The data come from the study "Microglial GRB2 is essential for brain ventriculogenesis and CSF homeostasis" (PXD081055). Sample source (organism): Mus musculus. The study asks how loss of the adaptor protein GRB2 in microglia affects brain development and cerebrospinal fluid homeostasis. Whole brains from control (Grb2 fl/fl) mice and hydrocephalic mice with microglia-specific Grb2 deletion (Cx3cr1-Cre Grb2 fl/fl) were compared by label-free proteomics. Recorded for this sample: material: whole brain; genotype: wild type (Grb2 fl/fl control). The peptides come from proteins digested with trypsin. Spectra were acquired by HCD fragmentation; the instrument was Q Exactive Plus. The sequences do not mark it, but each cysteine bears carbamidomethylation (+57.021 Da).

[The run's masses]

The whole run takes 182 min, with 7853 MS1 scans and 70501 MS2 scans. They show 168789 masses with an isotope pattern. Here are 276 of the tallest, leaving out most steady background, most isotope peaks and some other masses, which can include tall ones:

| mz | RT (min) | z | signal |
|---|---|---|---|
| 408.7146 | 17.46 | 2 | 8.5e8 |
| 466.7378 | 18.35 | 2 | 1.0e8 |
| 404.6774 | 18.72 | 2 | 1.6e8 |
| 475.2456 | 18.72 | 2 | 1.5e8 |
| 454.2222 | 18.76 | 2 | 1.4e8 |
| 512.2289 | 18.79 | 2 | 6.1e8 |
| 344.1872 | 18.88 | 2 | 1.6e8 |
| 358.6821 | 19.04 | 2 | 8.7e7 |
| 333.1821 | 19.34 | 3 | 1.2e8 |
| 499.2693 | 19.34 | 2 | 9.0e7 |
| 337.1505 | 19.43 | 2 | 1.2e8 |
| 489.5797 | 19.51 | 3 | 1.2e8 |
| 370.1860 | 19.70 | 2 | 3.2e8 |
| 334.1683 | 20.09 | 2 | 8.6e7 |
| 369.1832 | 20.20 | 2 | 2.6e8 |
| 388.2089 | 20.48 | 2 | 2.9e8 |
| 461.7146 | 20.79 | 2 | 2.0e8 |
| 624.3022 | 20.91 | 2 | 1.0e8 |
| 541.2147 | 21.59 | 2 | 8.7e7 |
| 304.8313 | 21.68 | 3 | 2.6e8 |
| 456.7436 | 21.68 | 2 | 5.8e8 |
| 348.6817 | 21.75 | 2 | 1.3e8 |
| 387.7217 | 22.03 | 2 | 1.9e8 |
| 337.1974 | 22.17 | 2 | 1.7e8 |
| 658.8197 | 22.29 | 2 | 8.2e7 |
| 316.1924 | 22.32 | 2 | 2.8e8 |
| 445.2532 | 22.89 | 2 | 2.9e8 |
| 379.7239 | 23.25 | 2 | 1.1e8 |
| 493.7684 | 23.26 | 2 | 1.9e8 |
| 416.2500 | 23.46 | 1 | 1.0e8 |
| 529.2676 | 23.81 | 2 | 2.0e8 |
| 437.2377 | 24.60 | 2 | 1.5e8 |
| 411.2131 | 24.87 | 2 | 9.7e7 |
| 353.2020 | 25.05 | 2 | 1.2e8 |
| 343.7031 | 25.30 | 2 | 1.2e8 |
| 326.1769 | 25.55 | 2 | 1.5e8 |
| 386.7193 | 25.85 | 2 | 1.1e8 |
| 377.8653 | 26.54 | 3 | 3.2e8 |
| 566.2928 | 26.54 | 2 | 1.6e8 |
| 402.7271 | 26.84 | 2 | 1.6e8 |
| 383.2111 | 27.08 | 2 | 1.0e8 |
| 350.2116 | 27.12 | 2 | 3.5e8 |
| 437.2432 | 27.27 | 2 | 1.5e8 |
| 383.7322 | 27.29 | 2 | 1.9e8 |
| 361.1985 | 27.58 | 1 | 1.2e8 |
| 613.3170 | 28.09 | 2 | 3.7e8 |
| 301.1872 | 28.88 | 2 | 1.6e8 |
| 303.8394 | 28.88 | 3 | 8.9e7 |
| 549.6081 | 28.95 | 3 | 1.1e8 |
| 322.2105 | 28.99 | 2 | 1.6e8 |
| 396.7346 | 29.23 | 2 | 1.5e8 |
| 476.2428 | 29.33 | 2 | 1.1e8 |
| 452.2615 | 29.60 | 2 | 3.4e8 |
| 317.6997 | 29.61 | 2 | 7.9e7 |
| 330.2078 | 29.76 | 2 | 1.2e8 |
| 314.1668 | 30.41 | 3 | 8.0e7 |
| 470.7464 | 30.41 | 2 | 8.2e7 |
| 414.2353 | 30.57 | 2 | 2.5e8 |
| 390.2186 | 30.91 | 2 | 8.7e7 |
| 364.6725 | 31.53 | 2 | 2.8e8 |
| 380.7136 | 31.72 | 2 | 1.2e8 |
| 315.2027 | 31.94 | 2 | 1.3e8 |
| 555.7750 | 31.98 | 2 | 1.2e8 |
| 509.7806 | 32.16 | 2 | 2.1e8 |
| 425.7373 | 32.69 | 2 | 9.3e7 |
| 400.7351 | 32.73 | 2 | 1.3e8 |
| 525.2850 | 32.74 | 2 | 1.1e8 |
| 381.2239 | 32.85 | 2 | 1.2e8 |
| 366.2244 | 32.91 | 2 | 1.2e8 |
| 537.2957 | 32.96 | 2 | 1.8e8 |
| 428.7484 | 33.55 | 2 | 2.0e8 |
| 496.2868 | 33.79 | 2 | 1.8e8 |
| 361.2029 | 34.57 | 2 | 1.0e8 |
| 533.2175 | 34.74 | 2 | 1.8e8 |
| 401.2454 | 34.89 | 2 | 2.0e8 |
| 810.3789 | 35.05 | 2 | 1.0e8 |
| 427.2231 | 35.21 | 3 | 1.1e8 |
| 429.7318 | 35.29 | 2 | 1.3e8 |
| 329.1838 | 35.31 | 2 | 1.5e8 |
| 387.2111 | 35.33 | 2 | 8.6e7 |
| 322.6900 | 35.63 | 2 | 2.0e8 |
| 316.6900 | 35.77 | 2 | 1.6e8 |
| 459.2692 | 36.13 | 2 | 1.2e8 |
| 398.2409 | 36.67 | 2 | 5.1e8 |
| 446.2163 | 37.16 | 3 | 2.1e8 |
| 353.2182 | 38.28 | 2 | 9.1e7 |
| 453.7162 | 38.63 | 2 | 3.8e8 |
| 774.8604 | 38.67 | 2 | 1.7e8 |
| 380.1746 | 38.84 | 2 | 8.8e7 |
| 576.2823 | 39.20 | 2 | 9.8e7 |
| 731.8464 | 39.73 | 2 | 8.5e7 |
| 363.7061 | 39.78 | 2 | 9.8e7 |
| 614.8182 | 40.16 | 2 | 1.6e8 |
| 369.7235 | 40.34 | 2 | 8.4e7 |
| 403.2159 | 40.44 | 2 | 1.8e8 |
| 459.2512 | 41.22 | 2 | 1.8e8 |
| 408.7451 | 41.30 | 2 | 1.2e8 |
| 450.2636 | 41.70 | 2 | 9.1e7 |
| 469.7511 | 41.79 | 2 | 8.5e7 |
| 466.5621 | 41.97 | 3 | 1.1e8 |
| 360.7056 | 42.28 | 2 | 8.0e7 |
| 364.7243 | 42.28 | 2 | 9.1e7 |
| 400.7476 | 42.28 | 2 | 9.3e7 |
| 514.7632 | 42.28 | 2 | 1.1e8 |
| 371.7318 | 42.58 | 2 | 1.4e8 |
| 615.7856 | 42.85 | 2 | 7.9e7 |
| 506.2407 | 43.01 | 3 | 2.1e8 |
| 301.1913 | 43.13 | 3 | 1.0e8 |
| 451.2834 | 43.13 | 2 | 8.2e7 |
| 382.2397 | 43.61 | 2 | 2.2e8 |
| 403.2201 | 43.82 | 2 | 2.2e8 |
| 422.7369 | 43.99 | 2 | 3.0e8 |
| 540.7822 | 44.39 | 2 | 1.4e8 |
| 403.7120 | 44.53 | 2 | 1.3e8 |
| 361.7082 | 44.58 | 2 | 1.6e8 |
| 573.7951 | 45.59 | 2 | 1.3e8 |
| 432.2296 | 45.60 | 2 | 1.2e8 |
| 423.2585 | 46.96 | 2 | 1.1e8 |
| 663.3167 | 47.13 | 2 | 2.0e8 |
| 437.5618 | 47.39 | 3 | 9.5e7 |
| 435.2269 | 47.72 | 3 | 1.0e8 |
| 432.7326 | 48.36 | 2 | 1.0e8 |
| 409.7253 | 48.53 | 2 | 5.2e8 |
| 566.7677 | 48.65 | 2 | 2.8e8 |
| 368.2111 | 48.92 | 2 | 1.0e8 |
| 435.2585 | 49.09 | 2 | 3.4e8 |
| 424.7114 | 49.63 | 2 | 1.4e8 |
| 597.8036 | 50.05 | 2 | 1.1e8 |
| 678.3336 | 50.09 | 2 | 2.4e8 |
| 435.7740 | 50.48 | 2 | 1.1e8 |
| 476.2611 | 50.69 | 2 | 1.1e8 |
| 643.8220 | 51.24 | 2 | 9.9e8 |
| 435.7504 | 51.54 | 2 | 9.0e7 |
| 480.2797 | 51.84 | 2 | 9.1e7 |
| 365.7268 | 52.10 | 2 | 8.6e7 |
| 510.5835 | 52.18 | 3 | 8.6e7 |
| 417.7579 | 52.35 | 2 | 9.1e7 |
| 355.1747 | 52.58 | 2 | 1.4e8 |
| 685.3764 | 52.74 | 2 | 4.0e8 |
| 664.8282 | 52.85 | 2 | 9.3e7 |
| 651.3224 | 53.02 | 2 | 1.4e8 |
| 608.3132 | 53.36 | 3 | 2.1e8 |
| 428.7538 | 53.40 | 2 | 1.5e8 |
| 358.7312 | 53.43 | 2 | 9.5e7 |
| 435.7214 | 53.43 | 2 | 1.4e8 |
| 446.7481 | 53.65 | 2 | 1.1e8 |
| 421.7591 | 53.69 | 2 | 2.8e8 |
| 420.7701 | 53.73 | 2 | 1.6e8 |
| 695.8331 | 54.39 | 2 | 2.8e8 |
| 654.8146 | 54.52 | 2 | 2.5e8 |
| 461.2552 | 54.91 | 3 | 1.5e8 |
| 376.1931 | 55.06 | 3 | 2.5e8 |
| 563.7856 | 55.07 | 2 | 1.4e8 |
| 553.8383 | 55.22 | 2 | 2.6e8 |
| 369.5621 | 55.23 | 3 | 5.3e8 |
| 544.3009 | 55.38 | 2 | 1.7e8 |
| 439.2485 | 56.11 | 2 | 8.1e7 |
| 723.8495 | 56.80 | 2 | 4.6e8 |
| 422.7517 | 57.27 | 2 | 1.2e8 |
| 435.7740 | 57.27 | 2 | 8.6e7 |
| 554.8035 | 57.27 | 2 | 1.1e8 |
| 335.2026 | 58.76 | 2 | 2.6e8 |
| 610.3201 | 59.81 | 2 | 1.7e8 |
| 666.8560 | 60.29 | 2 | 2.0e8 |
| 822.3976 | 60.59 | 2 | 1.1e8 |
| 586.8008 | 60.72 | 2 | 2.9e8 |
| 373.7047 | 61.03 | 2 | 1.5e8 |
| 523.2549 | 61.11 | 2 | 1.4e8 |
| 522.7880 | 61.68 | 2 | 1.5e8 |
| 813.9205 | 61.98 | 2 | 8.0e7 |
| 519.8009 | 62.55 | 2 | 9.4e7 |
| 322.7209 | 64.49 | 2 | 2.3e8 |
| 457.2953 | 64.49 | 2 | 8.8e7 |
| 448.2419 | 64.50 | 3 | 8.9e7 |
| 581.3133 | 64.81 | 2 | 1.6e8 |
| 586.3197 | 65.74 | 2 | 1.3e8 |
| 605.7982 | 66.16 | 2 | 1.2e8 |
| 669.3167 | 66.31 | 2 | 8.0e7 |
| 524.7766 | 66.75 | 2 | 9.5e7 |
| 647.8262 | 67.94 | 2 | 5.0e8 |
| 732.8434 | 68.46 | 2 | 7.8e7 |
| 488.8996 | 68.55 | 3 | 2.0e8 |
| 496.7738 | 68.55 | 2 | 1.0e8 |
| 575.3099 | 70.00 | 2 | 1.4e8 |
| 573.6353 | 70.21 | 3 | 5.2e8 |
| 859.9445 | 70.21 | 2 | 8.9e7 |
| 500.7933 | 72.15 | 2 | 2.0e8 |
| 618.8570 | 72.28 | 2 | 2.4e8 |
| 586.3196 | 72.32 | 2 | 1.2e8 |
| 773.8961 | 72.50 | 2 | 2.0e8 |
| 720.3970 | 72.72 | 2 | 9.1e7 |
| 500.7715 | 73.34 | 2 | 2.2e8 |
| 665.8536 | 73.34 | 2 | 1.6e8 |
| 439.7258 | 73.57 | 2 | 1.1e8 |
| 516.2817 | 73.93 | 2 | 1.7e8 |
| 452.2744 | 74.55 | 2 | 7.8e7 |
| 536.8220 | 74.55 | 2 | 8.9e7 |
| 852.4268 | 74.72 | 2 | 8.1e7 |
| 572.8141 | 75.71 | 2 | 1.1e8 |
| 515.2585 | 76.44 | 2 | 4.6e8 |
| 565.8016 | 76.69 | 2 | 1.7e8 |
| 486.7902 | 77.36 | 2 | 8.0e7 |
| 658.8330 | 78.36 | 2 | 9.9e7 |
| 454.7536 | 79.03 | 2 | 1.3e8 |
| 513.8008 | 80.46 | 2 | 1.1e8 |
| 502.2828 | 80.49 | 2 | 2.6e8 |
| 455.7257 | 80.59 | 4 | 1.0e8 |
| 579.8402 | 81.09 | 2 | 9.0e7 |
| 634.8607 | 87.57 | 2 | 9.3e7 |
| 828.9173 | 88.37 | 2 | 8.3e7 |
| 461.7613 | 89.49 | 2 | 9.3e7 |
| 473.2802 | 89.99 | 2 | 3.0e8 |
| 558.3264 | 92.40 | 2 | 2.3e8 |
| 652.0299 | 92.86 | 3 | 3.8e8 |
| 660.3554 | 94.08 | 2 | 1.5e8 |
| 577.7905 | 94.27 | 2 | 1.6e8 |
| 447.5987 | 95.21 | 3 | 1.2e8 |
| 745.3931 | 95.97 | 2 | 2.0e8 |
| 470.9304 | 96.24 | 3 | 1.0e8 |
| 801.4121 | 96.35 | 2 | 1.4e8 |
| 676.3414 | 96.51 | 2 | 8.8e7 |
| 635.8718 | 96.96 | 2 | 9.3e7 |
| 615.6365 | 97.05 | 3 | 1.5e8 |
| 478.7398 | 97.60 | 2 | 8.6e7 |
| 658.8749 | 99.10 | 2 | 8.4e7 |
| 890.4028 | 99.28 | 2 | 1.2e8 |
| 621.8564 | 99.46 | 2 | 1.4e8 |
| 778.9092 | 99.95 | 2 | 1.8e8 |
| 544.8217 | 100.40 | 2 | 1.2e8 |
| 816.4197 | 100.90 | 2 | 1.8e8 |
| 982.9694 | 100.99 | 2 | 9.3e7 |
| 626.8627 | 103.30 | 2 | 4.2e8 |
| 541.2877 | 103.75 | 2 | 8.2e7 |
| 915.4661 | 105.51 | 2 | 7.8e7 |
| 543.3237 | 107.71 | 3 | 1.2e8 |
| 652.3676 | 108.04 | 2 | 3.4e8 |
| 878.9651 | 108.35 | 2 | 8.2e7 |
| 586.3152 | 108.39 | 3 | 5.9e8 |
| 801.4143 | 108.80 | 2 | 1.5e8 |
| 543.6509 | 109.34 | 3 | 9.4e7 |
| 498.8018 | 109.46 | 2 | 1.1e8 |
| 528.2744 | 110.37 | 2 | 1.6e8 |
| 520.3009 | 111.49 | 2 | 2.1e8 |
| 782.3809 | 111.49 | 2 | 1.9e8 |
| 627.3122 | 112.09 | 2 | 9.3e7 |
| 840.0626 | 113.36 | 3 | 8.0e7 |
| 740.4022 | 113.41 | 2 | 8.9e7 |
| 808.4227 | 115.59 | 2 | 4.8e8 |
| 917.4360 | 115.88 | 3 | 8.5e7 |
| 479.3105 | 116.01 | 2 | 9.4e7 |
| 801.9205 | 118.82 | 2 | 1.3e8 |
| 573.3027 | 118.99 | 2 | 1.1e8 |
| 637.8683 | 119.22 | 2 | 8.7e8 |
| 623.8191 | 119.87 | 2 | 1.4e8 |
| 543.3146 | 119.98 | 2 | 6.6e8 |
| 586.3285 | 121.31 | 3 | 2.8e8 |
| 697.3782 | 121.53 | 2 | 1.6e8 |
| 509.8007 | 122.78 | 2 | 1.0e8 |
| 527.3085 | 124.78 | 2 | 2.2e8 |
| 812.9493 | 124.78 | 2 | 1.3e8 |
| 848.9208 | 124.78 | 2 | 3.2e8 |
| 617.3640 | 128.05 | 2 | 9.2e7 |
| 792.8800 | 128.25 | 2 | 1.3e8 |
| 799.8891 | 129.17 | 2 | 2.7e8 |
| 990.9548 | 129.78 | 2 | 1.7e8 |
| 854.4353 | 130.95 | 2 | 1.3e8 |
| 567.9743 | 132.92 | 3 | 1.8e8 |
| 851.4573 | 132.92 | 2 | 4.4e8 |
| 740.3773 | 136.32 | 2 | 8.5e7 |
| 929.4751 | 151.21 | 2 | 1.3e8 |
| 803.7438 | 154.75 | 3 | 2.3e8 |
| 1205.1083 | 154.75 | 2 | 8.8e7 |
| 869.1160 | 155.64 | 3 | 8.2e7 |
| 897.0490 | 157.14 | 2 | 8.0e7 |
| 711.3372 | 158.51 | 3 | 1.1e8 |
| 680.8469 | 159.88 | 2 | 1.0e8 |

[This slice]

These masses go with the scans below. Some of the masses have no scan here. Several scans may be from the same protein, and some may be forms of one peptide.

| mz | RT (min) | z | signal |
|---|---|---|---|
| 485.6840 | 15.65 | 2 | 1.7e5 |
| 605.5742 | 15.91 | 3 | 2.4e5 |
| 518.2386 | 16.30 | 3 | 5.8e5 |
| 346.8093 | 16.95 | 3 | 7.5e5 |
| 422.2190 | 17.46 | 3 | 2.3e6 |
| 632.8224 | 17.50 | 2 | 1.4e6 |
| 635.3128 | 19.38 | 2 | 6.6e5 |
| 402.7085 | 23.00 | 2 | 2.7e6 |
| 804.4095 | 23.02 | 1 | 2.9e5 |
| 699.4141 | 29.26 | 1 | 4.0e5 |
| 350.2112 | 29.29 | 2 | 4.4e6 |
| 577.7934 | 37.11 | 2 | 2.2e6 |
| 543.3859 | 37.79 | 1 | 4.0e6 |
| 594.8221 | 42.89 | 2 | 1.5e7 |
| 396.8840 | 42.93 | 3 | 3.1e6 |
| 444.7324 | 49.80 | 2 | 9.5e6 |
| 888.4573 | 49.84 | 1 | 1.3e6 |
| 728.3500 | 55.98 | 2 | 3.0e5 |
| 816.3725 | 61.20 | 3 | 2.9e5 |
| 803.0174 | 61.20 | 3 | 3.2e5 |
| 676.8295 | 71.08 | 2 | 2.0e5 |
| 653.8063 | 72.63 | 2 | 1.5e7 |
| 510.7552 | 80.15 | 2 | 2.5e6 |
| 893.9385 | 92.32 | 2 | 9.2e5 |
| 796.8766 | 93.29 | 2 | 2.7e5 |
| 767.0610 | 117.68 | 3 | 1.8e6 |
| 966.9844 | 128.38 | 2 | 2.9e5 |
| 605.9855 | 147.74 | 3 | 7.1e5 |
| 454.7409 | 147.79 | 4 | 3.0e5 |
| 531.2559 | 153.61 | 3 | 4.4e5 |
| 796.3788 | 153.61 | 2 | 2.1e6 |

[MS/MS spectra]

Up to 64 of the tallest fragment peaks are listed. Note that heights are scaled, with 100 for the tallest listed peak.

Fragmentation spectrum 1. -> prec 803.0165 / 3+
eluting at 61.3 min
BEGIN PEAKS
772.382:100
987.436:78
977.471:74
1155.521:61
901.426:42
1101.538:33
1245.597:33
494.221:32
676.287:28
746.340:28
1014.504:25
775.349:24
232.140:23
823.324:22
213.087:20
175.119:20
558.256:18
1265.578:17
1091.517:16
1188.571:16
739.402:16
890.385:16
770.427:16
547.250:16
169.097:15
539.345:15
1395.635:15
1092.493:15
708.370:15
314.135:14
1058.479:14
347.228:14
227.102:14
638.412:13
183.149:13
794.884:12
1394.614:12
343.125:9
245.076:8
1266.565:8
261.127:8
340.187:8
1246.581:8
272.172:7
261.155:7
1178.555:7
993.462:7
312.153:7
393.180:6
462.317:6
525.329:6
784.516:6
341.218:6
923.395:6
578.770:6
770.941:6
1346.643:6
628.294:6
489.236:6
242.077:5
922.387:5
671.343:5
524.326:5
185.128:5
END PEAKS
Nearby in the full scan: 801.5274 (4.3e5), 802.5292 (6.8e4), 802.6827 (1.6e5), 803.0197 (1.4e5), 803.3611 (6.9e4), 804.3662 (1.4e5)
Match: SSSAM[Oxidation]ASANLADEPAPDVEAEDGR isolated at M+1 [fairly high]
Identified fragments: 175.119 is y1, 232.140 is y2, 312.153 is internal PDV, 494.221 is y9 2+, 547.250 is y5, 676.287 is y6, 775.349 is y7, 823.324 is b9, 890.385 is y8, 987.436 is y9, 1058.479 is y10, 1155.521 is y11, 1266.565 is y12-H2O

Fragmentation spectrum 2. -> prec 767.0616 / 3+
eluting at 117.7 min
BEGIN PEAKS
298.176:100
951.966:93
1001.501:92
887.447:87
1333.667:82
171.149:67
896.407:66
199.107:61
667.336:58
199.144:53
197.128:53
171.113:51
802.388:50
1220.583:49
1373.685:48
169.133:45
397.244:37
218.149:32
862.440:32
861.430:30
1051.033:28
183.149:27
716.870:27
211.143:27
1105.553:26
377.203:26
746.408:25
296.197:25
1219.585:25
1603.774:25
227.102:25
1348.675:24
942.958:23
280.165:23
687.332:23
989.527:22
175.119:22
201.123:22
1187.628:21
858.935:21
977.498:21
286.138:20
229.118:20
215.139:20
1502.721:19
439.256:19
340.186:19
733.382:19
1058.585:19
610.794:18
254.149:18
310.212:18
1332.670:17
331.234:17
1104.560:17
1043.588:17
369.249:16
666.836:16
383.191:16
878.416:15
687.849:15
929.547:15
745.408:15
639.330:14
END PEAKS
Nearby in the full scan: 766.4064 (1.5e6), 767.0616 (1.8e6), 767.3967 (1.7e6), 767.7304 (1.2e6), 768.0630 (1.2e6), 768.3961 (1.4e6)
Match: TPVVEGLTEGEEEELRAELAK [high]
Identified fragments: 169.133 is internal PV-CO, 171.113 is a2, 171.149 is internal VV-CO, 197.128 is internal PV, 199.107 is b2, 199.144 is internal VV, 201.123 is y2-NH3, 215.139 is internal LT, 218.149 is y2, 229.118 is internal VE, 280.165 is b3-H2O, 286.138 is internal VEG, 296.197 is internal PVV, 298.176 is b3, 331.234 is y3, 369.249 is a4, 397.244 is b4, 802.388 is y14 2+, 858.935 is y15 2+, 887.447 is y16 2+, 929.547 is y8, 942.958 is y17-H2O 2+, 951.966 is y17 2+, 1001.501 is y18 2+, 1051.033 is y19 2+, 1058.585 is y9, 1187.628 is y10, 1373.685 is y12, 1502.721 is y13, 1603.774 is y14

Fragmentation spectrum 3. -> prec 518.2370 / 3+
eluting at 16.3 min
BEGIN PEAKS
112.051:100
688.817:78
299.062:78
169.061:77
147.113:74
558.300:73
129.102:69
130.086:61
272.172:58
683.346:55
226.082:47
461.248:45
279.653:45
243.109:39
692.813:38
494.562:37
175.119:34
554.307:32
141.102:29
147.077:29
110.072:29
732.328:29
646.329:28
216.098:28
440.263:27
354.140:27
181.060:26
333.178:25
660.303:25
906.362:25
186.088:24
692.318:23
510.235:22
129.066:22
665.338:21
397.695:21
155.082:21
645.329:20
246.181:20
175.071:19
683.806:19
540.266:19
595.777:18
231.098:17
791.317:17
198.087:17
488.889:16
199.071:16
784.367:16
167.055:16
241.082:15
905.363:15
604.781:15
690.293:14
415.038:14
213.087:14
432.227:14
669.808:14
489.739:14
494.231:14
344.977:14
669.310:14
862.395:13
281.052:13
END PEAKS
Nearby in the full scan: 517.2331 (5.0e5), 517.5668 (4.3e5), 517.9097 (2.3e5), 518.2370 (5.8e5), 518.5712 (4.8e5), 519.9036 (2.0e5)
Match: SQEETDSTKEEAAK [fairly high]
Identified fragments: 129.102 is y1-H2O, 130.086 is y1-NH3, 147.113 is y1, 198.087 is b2-H2O, 199.071 is b2-NH3, 216.098 is b2, 432.227 is y8 2+, 489.739 is y9 2+, 540.266 is y10 2+, 595.777 is y11-H2O 2+, 604.781 is y11 2+, 660.303 is y12-H2O 2+, 669.310 is y12 2+, 669.808 is y12 2+ isotope

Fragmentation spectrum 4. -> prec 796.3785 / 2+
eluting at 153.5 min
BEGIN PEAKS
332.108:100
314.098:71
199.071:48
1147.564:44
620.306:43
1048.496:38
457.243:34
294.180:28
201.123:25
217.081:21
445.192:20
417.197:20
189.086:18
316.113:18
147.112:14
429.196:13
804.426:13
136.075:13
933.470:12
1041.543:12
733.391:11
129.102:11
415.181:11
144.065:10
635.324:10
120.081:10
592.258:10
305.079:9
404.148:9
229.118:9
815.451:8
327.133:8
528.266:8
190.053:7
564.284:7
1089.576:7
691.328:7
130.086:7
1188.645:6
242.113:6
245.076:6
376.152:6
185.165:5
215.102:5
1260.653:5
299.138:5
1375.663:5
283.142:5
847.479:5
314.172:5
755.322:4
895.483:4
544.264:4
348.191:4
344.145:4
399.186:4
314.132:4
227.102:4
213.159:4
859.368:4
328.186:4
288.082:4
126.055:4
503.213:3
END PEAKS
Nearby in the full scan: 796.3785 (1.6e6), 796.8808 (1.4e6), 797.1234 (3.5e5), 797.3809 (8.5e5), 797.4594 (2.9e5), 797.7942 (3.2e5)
Match: DTDIVDEAIYYFK [high]
Identified fragments: 120.081 is imm(F), 129.102 is y1-H2O, 130.086 is y1-NH3, 136.075 is imm(Y), 147.112 is y1, 185.165 is internal IV-CO, 189.086 is a2, 199.071 is b2-H2O, 201.123 is internal DI-CO, 213.159 is internal IV, 215.102 is internal VD, 217.081 is b2, 229.118 is internal DI, 245.076 is internal DE, 294.180 is y2, 299.138 is internal YY-CO, 314.098 is b3-H2O, 314.172 is internal EAI, 316.113 is internal DEA, 327.133 is internal YY, 328.186 is internal DIV, 332.108 is b3, 344.145 is internal VDE, 348.191 is internal AIY, 415.181 is internal VDEA, 417.197 is a4, 429.196 is internal DEAI, 445.192 is b4, 457.243 is y3, 544.264 is b5, 620.306 is y4, 733.391 is y5, 804.426 is y6, 859.368 is b8, 933.470 is y7, 1048.496 is y8, 1147.564 is y9, 1260.653 is y10, 1375.663 is y11

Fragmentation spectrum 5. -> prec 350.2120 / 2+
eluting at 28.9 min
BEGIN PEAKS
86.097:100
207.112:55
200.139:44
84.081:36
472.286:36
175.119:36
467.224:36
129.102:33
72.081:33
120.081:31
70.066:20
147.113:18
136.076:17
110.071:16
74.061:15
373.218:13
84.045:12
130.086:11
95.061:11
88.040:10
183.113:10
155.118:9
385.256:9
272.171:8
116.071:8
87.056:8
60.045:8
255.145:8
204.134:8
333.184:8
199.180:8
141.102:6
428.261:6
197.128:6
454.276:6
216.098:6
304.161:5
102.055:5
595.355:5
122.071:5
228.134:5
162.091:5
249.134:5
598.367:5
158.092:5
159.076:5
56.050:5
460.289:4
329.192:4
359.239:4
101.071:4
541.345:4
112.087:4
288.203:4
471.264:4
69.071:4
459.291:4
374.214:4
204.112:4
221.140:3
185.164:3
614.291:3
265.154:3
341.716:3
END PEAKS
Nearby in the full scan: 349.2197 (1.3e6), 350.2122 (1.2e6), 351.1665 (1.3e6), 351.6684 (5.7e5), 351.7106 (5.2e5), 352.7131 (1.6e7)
Match: TGGVPIR [high]
Identified fragments: 70.066 is imm(P), 72.081 is imm(V), 74.061 is a1, 86.097 is imm(L/I), 112.087 is imm(R-NH3), 158.092 is y1-NH3, 159.076 is b2, 175.119 is y1, 216.098 is b3, 288.203 is y2, 385.256 is y3, 541.345 is y5, 598.367 is y6

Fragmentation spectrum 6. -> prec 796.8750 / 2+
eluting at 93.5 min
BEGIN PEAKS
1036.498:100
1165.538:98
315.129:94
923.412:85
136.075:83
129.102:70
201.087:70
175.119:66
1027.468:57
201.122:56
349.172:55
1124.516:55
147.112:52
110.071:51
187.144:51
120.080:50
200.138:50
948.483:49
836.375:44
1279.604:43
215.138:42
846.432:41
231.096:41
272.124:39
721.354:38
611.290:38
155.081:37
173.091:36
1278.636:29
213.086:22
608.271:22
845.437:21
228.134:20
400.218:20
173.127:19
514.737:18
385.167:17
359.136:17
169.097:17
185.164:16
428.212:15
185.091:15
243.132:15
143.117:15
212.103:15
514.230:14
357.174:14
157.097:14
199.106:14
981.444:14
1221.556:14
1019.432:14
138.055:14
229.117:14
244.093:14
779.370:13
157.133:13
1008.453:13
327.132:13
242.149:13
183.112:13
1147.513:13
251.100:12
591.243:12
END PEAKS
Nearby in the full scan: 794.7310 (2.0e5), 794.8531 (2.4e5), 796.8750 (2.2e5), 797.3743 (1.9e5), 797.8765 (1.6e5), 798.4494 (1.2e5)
Match: AENLELSDLCVSDK [high]
Identified fragments: 129.102 is y1-H2O, 147.112 is y1, 173.091 is a2, 201.087 is b2, 315.129 is b3, 349.172 is y3, 357.174 is internal ENL, 400.218 is a4, 428.212 is b4, 591.243 is y5-NH3, 608.271 is y5, 721.354 is y6, 836.375 is y7, 923.412 is y8, 1036.498 is y9, 1165.538 is y10, 1278.636 is y11

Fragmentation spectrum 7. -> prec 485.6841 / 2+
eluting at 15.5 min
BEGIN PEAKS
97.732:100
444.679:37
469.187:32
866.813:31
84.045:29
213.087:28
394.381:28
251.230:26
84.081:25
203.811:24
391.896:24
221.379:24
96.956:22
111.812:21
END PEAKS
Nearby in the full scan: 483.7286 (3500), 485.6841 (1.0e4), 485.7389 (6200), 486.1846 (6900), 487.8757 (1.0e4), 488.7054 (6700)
Match: QEDEM[Oxidation]M[Oxidation]R [low]
Identified fragments: 84.045 is imm(E-H2O), 469.187 is y3

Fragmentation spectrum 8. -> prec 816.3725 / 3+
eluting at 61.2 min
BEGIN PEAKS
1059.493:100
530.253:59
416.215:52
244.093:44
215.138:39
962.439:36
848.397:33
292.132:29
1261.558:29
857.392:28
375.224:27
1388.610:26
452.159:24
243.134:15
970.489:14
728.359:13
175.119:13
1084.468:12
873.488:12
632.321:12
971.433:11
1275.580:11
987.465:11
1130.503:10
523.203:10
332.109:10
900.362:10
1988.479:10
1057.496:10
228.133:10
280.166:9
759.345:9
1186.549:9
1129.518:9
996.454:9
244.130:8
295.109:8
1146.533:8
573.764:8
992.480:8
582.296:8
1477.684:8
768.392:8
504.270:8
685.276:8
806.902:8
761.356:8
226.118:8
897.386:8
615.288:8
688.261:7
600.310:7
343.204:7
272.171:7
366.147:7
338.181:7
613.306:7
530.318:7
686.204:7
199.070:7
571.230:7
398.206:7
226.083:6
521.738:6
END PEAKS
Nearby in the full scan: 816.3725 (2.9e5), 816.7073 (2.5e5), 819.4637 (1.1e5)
Match: GDAAGDKLELSEDSPNSEQELDK [high]
Identified fragments: 215.138 is internal LE-CO, 226.083 is b3-H2O, 243.134 is internal LE, 244.093 is b3, 244.130 is y2-H2O, 332.109 is internal SED, 375.224 is y3, 504.270 is y4, 521.738 is y9-NH3 2+, 530.253 is y9 2+, 573.764 is y10 2+, 615.288 is y5-NH3, 632.321 is y5, 685.276 is internal PNSEQE, 728.359 is b8, 761.356 is y6, 848.397 is y7, 857.392 is b9, 962.439 is y8, 970.489 is b10, 1057.496 is b11, 1059.493 is y9, 1084.468 is b21-H2O 2+, 1129.518 is y10-NH3, 1146.533 is y10, 1186.549 is b12, 1261.558 is y11, 1388.610 is b14

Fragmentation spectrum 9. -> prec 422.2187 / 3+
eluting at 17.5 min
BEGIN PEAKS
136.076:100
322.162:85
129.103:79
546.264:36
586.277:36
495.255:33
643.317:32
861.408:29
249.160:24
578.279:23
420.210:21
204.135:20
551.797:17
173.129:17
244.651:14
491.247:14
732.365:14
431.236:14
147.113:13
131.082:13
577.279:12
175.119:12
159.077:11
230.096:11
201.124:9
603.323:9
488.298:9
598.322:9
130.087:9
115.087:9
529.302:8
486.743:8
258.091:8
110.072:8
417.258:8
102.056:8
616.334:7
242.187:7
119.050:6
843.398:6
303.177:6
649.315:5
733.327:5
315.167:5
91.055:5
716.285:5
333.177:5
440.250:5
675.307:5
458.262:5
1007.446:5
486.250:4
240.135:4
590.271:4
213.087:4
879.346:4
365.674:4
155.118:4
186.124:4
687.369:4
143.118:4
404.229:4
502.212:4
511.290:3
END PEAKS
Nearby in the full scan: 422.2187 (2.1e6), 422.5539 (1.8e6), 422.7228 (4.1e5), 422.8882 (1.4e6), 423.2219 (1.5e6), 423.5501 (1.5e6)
Match: KLESASASASEGK [high]
Identified fragments: 102.056 is imm(E), 129.103 is y1-H2O, 130.087 is y1-NH3, 147.113 is y1, 186.124 is y2-H2O, 204.135 is y2, 242.187 is b2, 315.167 is y3-H2O, 333.177 is y3, 420.210 is y4, 440.250 is b4-H2O, 458.262 is b4, 491.247 is y5, 511.290 is b5-H2O, 529.302 is b5, 578.279 is y6, 598.322 is b6-H2O, 616.334 is b6, 649.315 is y7, 687.369 is b7

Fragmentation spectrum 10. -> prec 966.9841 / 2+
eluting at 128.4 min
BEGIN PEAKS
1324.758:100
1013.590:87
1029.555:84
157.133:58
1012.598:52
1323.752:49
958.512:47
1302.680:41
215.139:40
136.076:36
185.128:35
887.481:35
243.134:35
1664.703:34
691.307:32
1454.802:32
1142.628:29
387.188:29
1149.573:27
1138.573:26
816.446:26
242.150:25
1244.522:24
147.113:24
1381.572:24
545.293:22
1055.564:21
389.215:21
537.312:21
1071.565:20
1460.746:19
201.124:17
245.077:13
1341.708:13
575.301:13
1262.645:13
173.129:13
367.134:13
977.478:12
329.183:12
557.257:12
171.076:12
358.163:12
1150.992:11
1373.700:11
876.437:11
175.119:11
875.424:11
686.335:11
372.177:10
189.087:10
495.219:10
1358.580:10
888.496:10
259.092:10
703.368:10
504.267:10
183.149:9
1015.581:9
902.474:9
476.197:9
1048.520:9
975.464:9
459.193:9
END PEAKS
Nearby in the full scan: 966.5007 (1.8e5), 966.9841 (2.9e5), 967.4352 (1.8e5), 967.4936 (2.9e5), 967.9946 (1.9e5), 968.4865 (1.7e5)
Match: LEETSACLAAALQAVEEK [high]
Identified fragments: 147.113 is y1, 215.139 is a2, 243.134 is b2, 358.163 is internal VEE, 372.177 is b3, 387.188 is y3-H2O, 504.267 is y4, 575.301 is y5, 686.335 is y6-NH3, 703.368 is y6, 816.446 is y7, 887.481 is y8, 958.512 is y9, 975.464 is b9, 1029.555 is y10, 1142.628 is y11, 1302.680 is y12, 1373.700 is y13, 1460.746 is y14

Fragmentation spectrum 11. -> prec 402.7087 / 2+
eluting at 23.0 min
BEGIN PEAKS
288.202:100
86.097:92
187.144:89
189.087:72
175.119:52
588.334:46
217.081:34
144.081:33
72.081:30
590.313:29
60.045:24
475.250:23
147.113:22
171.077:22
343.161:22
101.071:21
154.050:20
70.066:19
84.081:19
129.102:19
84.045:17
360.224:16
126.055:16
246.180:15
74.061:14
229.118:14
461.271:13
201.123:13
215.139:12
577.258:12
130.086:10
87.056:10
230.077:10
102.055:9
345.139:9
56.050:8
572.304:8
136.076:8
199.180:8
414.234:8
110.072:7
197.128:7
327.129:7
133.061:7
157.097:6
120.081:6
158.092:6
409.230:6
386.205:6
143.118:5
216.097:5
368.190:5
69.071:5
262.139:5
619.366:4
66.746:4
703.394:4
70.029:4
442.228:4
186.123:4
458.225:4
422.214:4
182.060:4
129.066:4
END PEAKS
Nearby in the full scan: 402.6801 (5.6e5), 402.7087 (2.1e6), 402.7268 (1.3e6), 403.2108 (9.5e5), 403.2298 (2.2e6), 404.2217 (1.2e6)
Match: SEIDNVK [high]
Identified fragments: 60.045 is a1, 72.081 is imm(V), 84.045 is imm(E-H2O), 84.081 is imm(K-NH3), 86.097 is imm(L/I), 87.056 is imm(N), 102.055 is imm(E), 129.102 is y1-H2O, 130.086 is y1-NH3, 147.113 is y1, 189.087 is a2, 217.081 is b2, 246.180 is y2, 343.161 is internal IDN, 360.224 is y3, 442.228 is internal IDNV, 458.225 is y4-NH3, 475.250 is y4, 588.334 is y5

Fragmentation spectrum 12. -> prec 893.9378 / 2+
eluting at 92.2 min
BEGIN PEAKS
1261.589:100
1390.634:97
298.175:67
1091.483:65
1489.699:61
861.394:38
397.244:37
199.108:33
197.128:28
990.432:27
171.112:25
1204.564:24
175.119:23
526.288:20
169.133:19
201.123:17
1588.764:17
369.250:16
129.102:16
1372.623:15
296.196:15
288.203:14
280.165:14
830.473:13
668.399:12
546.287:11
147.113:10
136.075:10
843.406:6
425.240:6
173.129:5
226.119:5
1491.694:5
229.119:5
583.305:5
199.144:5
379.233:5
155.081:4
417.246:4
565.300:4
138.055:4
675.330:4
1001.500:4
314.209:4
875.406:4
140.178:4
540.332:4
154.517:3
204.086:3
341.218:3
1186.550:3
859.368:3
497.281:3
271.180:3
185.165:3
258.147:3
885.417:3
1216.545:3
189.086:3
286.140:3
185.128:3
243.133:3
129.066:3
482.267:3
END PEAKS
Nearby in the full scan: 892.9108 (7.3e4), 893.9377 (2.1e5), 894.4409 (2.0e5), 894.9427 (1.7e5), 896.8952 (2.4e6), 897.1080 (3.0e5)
Relative to scan 2, this peptide measures about 512.30 Da lighter. Shared peaks include scan 2's b2, b3 and b4. Shifted by that mass: that scan's y8 to 417.246 (y3 here), y9 to 546.287 (y4 here), y10 to 675.330 (y5 here), y12 to 861.394 (y7 here), y13 to 990.432 (y8 here).
Match: TPVVEGLTEGEEEELR [high]
Identified fragments: 169.133 is internal PV-CO, 171.112 is a2, 175.119 is y1, 197.128 is internal PV, 199.108 is b2, 199.144 is internal VV, 201.123 is internal VE-CO, 229.119 is internal VE, 243.133 is internal EL, 280.165 is b3-H2O, 286.140 is internal VEG, 288.203 is y2, 296.196 is internal PVV, 298.175 is b3, 369.250 is a4, 379.233 is b4-H2O, 397.244 is b4, 417.246 is y3, 425.240 is internal PVVE, 526.288 is b5, 546.287 is y4, 565.300 is b6-H2O, 583.305 is b6, 675.330 is y5, 843.406 is y15 2+, 861.394 is y7, 885.417 is parent-NH3 2+, 990.432 is y8, 1091.483 is y9, 1186.550 is y10-H2O, 1204.564 is y10, 1261.589 is y11, 1372.623 is y12-H2O, 1390.634 is y12, 1489.699 is y13, 1588.764 is y14

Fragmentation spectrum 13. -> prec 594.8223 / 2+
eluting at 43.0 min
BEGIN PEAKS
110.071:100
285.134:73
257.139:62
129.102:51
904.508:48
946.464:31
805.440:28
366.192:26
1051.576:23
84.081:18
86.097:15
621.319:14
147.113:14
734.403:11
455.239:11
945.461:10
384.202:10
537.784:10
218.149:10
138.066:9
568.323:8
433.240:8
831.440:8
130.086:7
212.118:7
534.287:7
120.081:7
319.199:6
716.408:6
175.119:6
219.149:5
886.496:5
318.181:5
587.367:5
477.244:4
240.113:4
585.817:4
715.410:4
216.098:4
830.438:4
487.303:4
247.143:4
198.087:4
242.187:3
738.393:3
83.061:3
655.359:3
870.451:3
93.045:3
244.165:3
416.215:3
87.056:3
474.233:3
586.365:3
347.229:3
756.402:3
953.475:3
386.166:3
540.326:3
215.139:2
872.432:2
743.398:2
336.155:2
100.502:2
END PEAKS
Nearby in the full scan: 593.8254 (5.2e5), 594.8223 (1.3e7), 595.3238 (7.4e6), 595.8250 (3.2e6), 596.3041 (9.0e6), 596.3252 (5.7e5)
Match: HFVALSTNTAK [high]
Identified fragments: 84.081 is imm(K-NH3), 86.097 is imm(L/I), 87.056 is imm(N), 110.071 is imm(H), 120.081 is imm(F), 129.102 is y1-H2O, 130.086 is y1-NH3, 147.113 is y1, 198.087 is internal TN-H2O, 216.098 is internal TN, 218.149 is y2, 219.149 is internal FV-CO, 247.143 is internal FV, 257.139 is a2, 285.134 is b2, 318.181 is internal FVA, 319.199 is y3, 366.192 is b3-H2O, 384.202 is b3, 416.215 is y4-NH3, 433.240 is y4, 455.239 is b4, 477.244 is b9-H2O 2+, 534.287 is y5, 540.326 is a5, 568.323 is b5, 585.817 is parent-H2O 2+, 621.319 is y6, 655.359 is b6, 734.403 is y7, 738.393 is b7-H2O, 756.402 is b7, 805.440 is y8, 870.451 is b8, 886.496 is y9-H2O, 904.508 is y9, 953.475 is b9-H2O, 1051.576 is y10

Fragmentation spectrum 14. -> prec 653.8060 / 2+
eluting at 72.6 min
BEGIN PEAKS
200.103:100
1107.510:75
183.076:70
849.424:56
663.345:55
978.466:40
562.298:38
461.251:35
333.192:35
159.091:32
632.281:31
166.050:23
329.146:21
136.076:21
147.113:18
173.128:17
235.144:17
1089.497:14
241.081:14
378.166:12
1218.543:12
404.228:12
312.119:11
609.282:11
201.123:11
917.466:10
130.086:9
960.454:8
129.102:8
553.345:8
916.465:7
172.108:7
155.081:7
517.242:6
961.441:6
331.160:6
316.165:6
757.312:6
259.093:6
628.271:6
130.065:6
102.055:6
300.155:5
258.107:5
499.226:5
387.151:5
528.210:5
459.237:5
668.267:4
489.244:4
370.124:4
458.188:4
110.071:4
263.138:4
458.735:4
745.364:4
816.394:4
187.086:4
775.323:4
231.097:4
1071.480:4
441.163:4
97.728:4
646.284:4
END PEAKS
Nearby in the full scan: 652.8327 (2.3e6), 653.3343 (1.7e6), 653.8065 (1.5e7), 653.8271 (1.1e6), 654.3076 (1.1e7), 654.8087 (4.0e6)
Match: AQEEWTTGAWK [high]
Identified fragments: 102.055 is imm(E), 129.102 is y1-H2O, 130.086 is y1-NH3, 147.113 is y1, 159.091 is imm(W), 172.108 is a2, 183.076 is b2-NH3, 200.103 is b2, 231.097 is internal EE-CO, 241.081 is internal EE-H2O, 258.107 is internal QE, 259.093 is internal EE, 312.119 is b3-NH3, 316.165 is y2-NH3, 329.146 is b3, 331.160 is internal TTGA, 333.192 is y2, 387.151 is internal QEE, 404.228 is y3, 441.163 is b4-NH3, 458.188 is b4, 461.251 is y4, 562.298 is y5, 609.282 is y10-H2O 2+, 663.345 is y6, 849.424 is y7, 960.454 is y8-H2O, 961.441 is y8-NH3, 978.466 is y8, 1089.497 is y9-H2O, 1107.510 is y9, 1218.543 is y10-NH3

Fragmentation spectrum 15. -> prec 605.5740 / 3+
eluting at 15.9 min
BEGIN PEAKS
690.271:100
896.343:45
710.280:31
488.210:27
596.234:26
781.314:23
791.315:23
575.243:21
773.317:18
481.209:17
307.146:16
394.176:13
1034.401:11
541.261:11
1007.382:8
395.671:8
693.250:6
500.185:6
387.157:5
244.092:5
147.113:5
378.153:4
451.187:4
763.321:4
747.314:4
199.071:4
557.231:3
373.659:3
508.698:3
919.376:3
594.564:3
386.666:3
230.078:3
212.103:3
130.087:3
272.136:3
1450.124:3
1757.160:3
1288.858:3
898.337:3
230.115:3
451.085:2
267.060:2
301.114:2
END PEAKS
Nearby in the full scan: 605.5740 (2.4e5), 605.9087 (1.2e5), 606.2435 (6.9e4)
Match: RDTDSDTQDANDSSCK [high]
Identified fragments: 130.087 is y1-NH3, 147.113 is y1, 212.103 is internal TQ-H2O, 230.078 is internal ND, 230.115 is internal TQ, 244.092 is internal QD, 272.136 is b2, 301.114 is internal DAN, 307.146 is y2, 387.157 is b7-H2O 2+, 394.176 is y3, 451.187 is b8-H2O 2+, 481.209 is y4, 488.210 is b4, 508.698 is b9-H2O 2+, 557.231 is b5-H2O, 575.243 is b5, 596.234 is y5, 690.271 is b6, 693.250 is y6-NH3, 710.280 is y6, 763.321 is a7, 781.314 is y7, 791.315 is b7, 896.343 is y8, 919.376 is b8, 1007.382 is y9-NH3, 1034.401 is b9

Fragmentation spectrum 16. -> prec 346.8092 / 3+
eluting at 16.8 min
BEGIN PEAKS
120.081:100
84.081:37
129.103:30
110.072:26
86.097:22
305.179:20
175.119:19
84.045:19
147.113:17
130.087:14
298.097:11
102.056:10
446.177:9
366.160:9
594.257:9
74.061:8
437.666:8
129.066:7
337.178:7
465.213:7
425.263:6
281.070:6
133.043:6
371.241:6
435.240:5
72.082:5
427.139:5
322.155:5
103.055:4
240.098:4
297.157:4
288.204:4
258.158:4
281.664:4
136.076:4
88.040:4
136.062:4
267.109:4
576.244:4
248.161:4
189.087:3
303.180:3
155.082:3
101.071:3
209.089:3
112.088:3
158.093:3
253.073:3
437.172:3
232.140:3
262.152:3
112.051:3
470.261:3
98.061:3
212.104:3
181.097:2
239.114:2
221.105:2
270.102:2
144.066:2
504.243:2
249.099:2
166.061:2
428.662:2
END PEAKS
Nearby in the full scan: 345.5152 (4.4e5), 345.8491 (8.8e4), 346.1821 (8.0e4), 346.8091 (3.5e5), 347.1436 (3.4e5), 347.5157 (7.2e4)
Match: FCHECGTK [high]
Identified fragments: 74.061 is y1 2+, 84.045 is imm(E-H2O), 84.081 is imm(K-NH3), 102.056 is imm(E), 110.072 is imm(H), 120.081 is imm(F), 129.103 is y1-H2O, 130.087 is y1-NH3, 133.043 is imm(C(cam)), 147.113 is y1, 239.114 is internal HE-CO, 248.161 is y2, 249.099 is internal HE-H2O, 267.109 is internal HE, 270.102 is internal CH-CO, 298.097 is internal CH, 305.179 is y3, 366.160 is y6 2+, 427.139 is internal CHE, 437.172 is y7-H2O 2+, 437.666 is y7-NH3 2+, 446.177 is y7 2+, 465.213 is y4, 576.244 is y5-H2O, 594.257 is y5

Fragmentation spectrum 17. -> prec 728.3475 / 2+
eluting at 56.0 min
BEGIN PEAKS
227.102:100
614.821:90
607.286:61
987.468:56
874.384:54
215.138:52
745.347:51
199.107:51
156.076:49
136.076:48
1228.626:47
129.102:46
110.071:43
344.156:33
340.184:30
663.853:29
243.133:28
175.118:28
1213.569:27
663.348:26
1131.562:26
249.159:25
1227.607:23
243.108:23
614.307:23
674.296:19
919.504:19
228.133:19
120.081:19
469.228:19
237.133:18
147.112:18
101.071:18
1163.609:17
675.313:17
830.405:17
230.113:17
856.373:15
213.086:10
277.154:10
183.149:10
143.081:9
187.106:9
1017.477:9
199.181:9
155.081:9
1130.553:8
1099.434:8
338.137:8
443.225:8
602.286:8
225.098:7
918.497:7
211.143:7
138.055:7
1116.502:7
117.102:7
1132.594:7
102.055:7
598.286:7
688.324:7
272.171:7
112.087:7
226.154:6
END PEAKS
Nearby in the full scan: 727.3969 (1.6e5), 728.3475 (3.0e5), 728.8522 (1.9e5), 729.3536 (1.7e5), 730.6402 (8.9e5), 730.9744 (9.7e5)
Match: IEPELEGSSAVTSH [fairly high]
Identified fragments: 102.055 is imm(E), 110.071 is imm(H), 156.076 is y1, 215.138 is a2, 225.098 is y2-H2O, 243.108 is y2, 243.133 is b2, 340.184 is b3, 344.156 is y3, 443.225 is y4, 469.228 is b4, 598.286 is y12-H2O 2+, 607.286 is y12 2+, 688.324 is y7, 745.347 is y8, 856.373 is y9-H2O, 874.384 is y9, 987.468 is y10, 1116.502 is y11, 1213.569 is y12

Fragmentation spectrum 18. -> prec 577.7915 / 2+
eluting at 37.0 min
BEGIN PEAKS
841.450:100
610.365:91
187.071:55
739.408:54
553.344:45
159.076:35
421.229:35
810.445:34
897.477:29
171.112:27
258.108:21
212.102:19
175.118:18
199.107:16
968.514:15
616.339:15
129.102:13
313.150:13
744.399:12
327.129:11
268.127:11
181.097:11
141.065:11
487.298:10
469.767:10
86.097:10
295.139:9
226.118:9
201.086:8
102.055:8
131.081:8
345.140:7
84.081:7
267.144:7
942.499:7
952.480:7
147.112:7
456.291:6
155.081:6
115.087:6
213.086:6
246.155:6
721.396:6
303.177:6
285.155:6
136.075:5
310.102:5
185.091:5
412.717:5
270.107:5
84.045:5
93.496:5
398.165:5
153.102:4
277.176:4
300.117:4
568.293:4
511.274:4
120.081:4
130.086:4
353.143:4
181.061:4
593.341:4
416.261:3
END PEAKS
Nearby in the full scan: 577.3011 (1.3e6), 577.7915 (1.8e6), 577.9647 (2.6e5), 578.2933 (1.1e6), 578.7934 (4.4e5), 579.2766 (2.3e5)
Match: GEASAEGPPLAR [high]
Identified fragments: 84.045 is imm(E-H2O), 86.097 is imm(L/I), 102.055 is imm(E), 155.081 is internal GP, 159.076 is a2, 175.118 is y1, 187.071 is b2, 201.086 is internal EA, 246.155 is y2, 258.108 is b3, 327.129 is b4-H2O, 345.140 is b4, 398.165 is b5-H2O, 456.291 is y4, 553.344 is y5, 593.341 is y6-NH3, 610.365 is y6, 721.396 is y7-H2O, 739.408 is y7, 810.445 is y8, 897.477 is y9, 968.514 is y10
Probable second peptide in the scan: GGPTPQEAIQR (2+), giving 212.102 is b3, 303.177 is y2, 313.150 is b4, 416.261 is y3, 487.298 is y4, 616.339 is y5, 744.399 is y6, 841.450 is y7, 942.499 is y8

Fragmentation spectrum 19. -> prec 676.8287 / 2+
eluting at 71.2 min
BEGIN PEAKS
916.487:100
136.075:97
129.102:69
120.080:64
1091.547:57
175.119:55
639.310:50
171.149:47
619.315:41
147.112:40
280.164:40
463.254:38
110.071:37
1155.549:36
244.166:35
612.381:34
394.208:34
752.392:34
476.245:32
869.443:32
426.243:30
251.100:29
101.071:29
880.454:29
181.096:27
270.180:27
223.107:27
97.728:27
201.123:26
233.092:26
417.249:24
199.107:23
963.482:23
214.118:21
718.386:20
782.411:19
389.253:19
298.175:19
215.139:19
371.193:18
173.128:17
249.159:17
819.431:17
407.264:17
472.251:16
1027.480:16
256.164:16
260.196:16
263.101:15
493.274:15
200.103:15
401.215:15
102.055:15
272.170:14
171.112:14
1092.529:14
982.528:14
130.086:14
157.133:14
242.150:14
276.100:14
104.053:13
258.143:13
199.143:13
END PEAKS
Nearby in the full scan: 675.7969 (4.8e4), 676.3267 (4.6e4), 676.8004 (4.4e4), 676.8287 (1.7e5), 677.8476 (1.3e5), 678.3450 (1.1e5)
Match: YSADPTVFAPER [high]
Identified fragments: 102.055 is imm(E), 120.080 is imm(F), 136.075 is imm(Y), 175.119 is y1, 223.107 is a2, 233.092 is b2-H2O, 251.100 is b2, 280.164 is internal PTV-H2O, 298.175 is internal PTV, 401.215 is y3, 472.251 is y4, 619.315 is y5, 718.386 is y6, 819.431 is y7, 916.487 is y8
Probable second peptide in the scan: VVGAM[Oxidation]QLYSVDR (2+), giving 199.143 is b2, 256.164 is b3, 476.245 is y4, 639.310 is y5, 752.392 is y6, 880.454 is y7, 1027.480 is y8, 1155.549 is y10

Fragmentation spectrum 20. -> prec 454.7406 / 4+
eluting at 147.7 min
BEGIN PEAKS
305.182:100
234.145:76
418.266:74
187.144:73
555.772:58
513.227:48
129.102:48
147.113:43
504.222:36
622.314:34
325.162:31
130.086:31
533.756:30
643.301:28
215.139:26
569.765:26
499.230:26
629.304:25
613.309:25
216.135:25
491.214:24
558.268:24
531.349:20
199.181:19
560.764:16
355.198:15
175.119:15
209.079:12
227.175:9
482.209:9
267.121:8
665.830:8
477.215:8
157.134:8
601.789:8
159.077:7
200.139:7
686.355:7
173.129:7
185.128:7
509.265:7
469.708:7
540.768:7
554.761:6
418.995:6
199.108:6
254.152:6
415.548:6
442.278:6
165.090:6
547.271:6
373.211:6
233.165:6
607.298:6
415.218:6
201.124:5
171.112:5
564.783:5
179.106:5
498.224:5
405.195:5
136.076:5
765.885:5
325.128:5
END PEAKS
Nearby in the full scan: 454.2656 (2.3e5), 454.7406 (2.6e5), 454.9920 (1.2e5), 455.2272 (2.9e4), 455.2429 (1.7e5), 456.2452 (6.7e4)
Match: TLASLSPETSLFIIASK plus a calcium ion in place of two protons (+37.947 Da), site not determined [fairly high]
Identified fragments: 129.102 is y1-H2O, 130.086 is y1-NH3, 147.113 is y1, 157.134 is internal LA-CO, 159.077 is internal AS, 185.128 is internal LA, 187.144 is a2, 199.181 is internal II-CO, 201.124 is y4-NH3 2+, 215.139 is b2, 216.135 is y2-H2O, 227.175 is internal II, 234.145 is y2, 305.182 is y3, 355.198 is b4-H2O, 373.211 is b4, 418.266 is y4, 531.349 is y5, 564.783 is y10-H2O 2+, 613.309 is y11-H2O 2+, 622.314 is y11 2+, 665.830 is y12 2+, 765.885 is y14 2+

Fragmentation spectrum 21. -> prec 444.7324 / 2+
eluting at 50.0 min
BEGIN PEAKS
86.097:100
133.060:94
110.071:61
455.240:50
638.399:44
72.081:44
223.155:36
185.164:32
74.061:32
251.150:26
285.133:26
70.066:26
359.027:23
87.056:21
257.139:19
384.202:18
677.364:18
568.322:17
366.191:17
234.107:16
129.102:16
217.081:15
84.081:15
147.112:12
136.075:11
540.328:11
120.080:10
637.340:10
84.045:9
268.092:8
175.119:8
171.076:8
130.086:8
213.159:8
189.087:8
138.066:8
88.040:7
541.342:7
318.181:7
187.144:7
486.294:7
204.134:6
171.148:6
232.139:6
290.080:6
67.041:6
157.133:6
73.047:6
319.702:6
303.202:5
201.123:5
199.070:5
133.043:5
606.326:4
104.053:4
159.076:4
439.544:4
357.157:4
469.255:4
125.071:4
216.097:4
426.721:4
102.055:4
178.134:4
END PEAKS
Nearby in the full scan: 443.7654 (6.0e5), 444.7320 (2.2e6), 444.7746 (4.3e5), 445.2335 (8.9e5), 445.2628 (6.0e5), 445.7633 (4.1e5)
Compared with scan 13, this peptide measures about 300.18 Da lighter. The peaks in common include scan 13's b2, b3, b4 and b5. Moved by the same mass: that scan's y4 to 133.060 (y1 here), y5 to 234.107 (y2 here).
Match: HFVALSTN [high]
Identified fragments: 72.081 is imm(V), 74.061 is imm(T), 86.097 is imm(L/I), 87.056 is imm(N), 110.071 is imm(H), 120.080 is imm(F), 133.060 is y1, 171.076 is internal ST-H2O, 189.087 is internal ST, 201.123 is internal LS, 216.097 is y2-H2O, 217.081 is y2-NH3, 234.107 is y2, 257.139 is a2, 285.133 is b2, 318.181 is internal FVA, 366.191 is b3-H2O, 384.202 is b3, 455.240 is b4, 540.328 is a5, 568.322 is b5, 637.340 is b6-H2O

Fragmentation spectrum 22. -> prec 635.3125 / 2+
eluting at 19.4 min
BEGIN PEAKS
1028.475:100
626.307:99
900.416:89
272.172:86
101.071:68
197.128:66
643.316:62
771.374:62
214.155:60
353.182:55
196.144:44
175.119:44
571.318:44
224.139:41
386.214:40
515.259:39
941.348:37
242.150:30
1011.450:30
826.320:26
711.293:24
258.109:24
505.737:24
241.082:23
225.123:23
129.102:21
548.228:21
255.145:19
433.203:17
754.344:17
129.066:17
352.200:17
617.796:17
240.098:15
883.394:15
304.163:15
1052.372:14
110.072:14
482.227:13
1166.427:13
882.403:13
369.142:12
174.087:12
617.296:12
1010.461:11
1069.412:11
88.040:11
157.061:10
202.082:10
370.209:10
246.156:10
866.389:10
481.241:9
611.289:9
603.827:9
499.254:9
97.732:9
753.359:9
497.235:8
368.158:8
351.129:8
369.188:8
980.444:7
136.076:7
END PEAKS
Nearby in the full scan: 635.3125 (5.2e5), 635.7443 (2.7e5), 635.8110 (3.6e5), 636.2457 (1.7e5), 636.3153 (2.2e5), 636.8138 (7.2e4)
Match: QLQEQQENPR [high]
Identified fragments: 101.071 is a1, 175.119 is y1, 214.155 is a2, 224.139 is b2-H2O, 225.123 is b2-NH3, 240.098 is internal QE-H2O, 242.150 is b2, 255.145 is y2-NH3, 258.109 is internal QE, 272.172 is y2, 352.200 is b3-H2O, 353.182 is b3-NH3, 369.188 is y3-NH3, 370.209 is b3, 386.214 is y3, 481.241 is b4-H2O, 482.227 is b4-NH3, 499.254 is b4, 505.737 is y8-H2O 2+, 515.259 is y4, 626.307 is parent-H2O 2+, 643.316 is y5, 753.359 is y6-H2O, 754.344 is y6-NH3, 771.374 is y6, 882.403 is y7-H2O, 883.394 is y7-NH3, 900.416 is y7, 980.444 is b8-H2O, 1010.461 is y8-H2O, 1011.450 is y8-NH3, 1028.475 is y8

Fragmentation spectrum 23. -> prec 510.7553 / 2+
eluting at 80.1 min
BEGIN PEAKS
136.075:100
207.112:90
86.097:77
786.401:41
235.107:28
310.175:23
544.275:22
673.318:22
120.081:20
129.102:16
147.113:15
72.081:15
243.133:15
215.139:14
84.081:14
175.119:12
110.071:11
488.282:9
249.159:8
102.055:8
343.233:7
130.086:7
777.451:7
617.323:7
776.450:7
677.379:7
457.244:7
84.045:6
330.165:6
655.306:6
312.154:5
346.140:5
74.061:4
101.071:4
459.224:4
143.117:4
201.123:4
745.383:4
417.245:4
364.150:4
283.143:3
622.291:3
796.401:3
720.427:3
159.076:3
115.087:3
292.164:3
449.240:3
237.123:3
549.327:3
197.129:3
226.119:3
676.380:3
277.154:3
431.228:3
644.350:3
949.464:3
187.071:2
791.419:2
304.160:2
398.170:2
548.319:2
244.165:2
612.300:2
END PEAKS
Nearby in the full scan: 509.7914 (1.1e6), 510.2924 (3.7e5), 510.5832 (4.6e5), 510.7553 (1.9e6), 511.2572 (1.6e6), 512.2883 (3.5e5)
Match: AYLESFYK [high]
Identified fragments: 84.045 is imm(E-H2O), 84.081 is imm(K-NH3), 86.097 is imm(L/I), 102.055 is imm(E), 120.081 is imm(F), 129.102 is y1-H2O, 130.086 is y1-NH3, 136.075 is imm(Y), 147.113 is y1, 207.112 is a2, 215.139 is internal LE-CO, 235.107 is b2, 243.133 is internal LE, 249.159 is internal YL-CO, 277.154 is internal YL, 292.164 is y2-H2O, 310.175 is y2, 312.154 is internal LES-H2O, 330.165 is internal LES, 346.140 is internal ESF-H2O, 364.150 is internal ESF, 398.170 is internal SFY, 457.244 is y3, 459.224 is b4-H2O, 544.275 is y4, 655.306 is y5-H2O, 673.318 is y5, 786.401 is y6, 949.464 is y7

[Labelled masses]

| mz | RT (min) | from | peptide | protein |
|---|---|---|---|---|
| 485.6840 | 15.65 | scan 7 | QEDEM[Oxidation]M[Oxidation]R (uncertain) | Arpc3, if the peptide is right |
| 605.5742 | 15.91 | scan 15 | RDTDSDTQDANDSSCK | Dlgap4 |
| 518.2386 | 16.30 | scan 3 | SQEETDSTKEEAAK | Scg3 |
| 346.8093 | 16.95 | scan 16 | FCHECGTK | Zc2hc1a |
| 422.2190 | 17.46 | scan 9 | KLESASASASEGK | Caskin1 |
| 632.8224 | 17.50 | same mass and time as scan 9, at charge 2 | KLESASASASEGK | Caskin1 |
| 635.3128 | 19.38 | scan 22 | QLQEQQENPR | Evi5l |
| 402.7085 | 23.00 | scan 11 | SEIDNVK | KRT1 of Homo sapiens (or a close relative), a contaminant |
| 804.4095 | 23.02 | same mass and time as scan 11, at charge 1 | SEIDNVK | KRT1 of Homo sapiens (or a close relative), a contaminant |
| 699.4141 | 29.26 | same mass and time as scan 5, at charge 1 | TGGVPIR | Rgs6 |
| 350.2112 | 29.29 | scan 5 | TGGVPIR | Rgs6 |
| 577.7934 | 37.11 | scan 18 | GEASAEGPPLAR | Caskin1 |
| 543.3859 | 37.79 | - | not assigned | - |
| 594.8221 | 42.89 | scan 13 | HFVALSTNTAK | Gpi |
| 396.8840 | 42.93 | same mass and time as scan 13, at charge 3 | HFVALSTNTAK | Gpi |
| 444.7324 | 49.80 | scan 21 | HFVALSTN | Gpi |
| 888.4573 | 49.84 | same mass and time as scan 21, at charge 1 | HFVALSTN | Gpi |
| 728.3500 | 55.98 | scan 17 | IEPELEGSSAVTSH | Gpi |
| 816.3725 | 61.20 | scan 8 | GDAAGDKLELSEDSPNSEQELDK | Skt |
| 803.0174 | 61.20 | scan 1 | SSSAM[Oxidation]ASANLADEPAPDVEAEDGR isolated at M+1 | Caskin1 |
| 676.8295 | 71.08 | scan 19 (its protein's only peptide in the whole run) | YSADPTVFAPER | Erbb4 (rests on one peptide) |
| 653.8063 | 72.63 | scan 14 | AQEEWTTGAWK | Scamp5 |
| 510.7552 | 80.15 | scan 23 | AYLESFYK | Atp6v0d1 |
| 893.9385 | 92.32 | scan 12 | TPVVEGLTEGEEEELR | Tpd52l2 |
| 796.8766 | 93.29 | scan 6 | AENLELSDLCVSDK | Ehbp1 |
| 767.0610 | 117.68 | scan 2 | TPVVEGLTEGEEEELRAELAK | Tpd52l2 |
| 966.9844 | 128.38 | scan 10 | LEETSACLAAALQAVEEK | Caskin1 |
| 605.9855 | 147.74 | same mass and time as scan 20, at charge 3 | TLASLSPETSLFIIASK + a calcium ion in place of two protons (+37.947 Da) (site open) | Gpi |
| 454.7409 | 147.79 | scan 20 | TLASLSPETSLFIIASK + a calcium ion in place of two protons (+37.947 Da) (site open) | Gpi |
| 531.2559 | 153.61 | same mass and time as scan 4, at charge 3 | DTDIVDEAIYYFK | Arpc3 |
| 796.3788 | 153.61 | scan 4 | DTDIVDEAIYYFK | Arpc3 |

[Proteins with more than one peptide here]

- Scans 1, 9, 10 and 18: 4 peptides of Caskin-1 (Caskin1, Q6P9K8). These scans cover residues 464-476, 955-978, 1108-1119 and 1372-1389 of its 1431 residues.
- Scans 2 and 12: 2 peptides of Tumor protein D54 (Tpd52l2, Q9CYZ2). These scans cover residues 35-55 of its 220 residues.
- Scans 13, 17, 20 and 21: 4 peptides of Glucose-6-phosphate isomerase (Gpi, P06745). These scans cover residues 195-211, 242-252 and 525-538 of its 558 residues.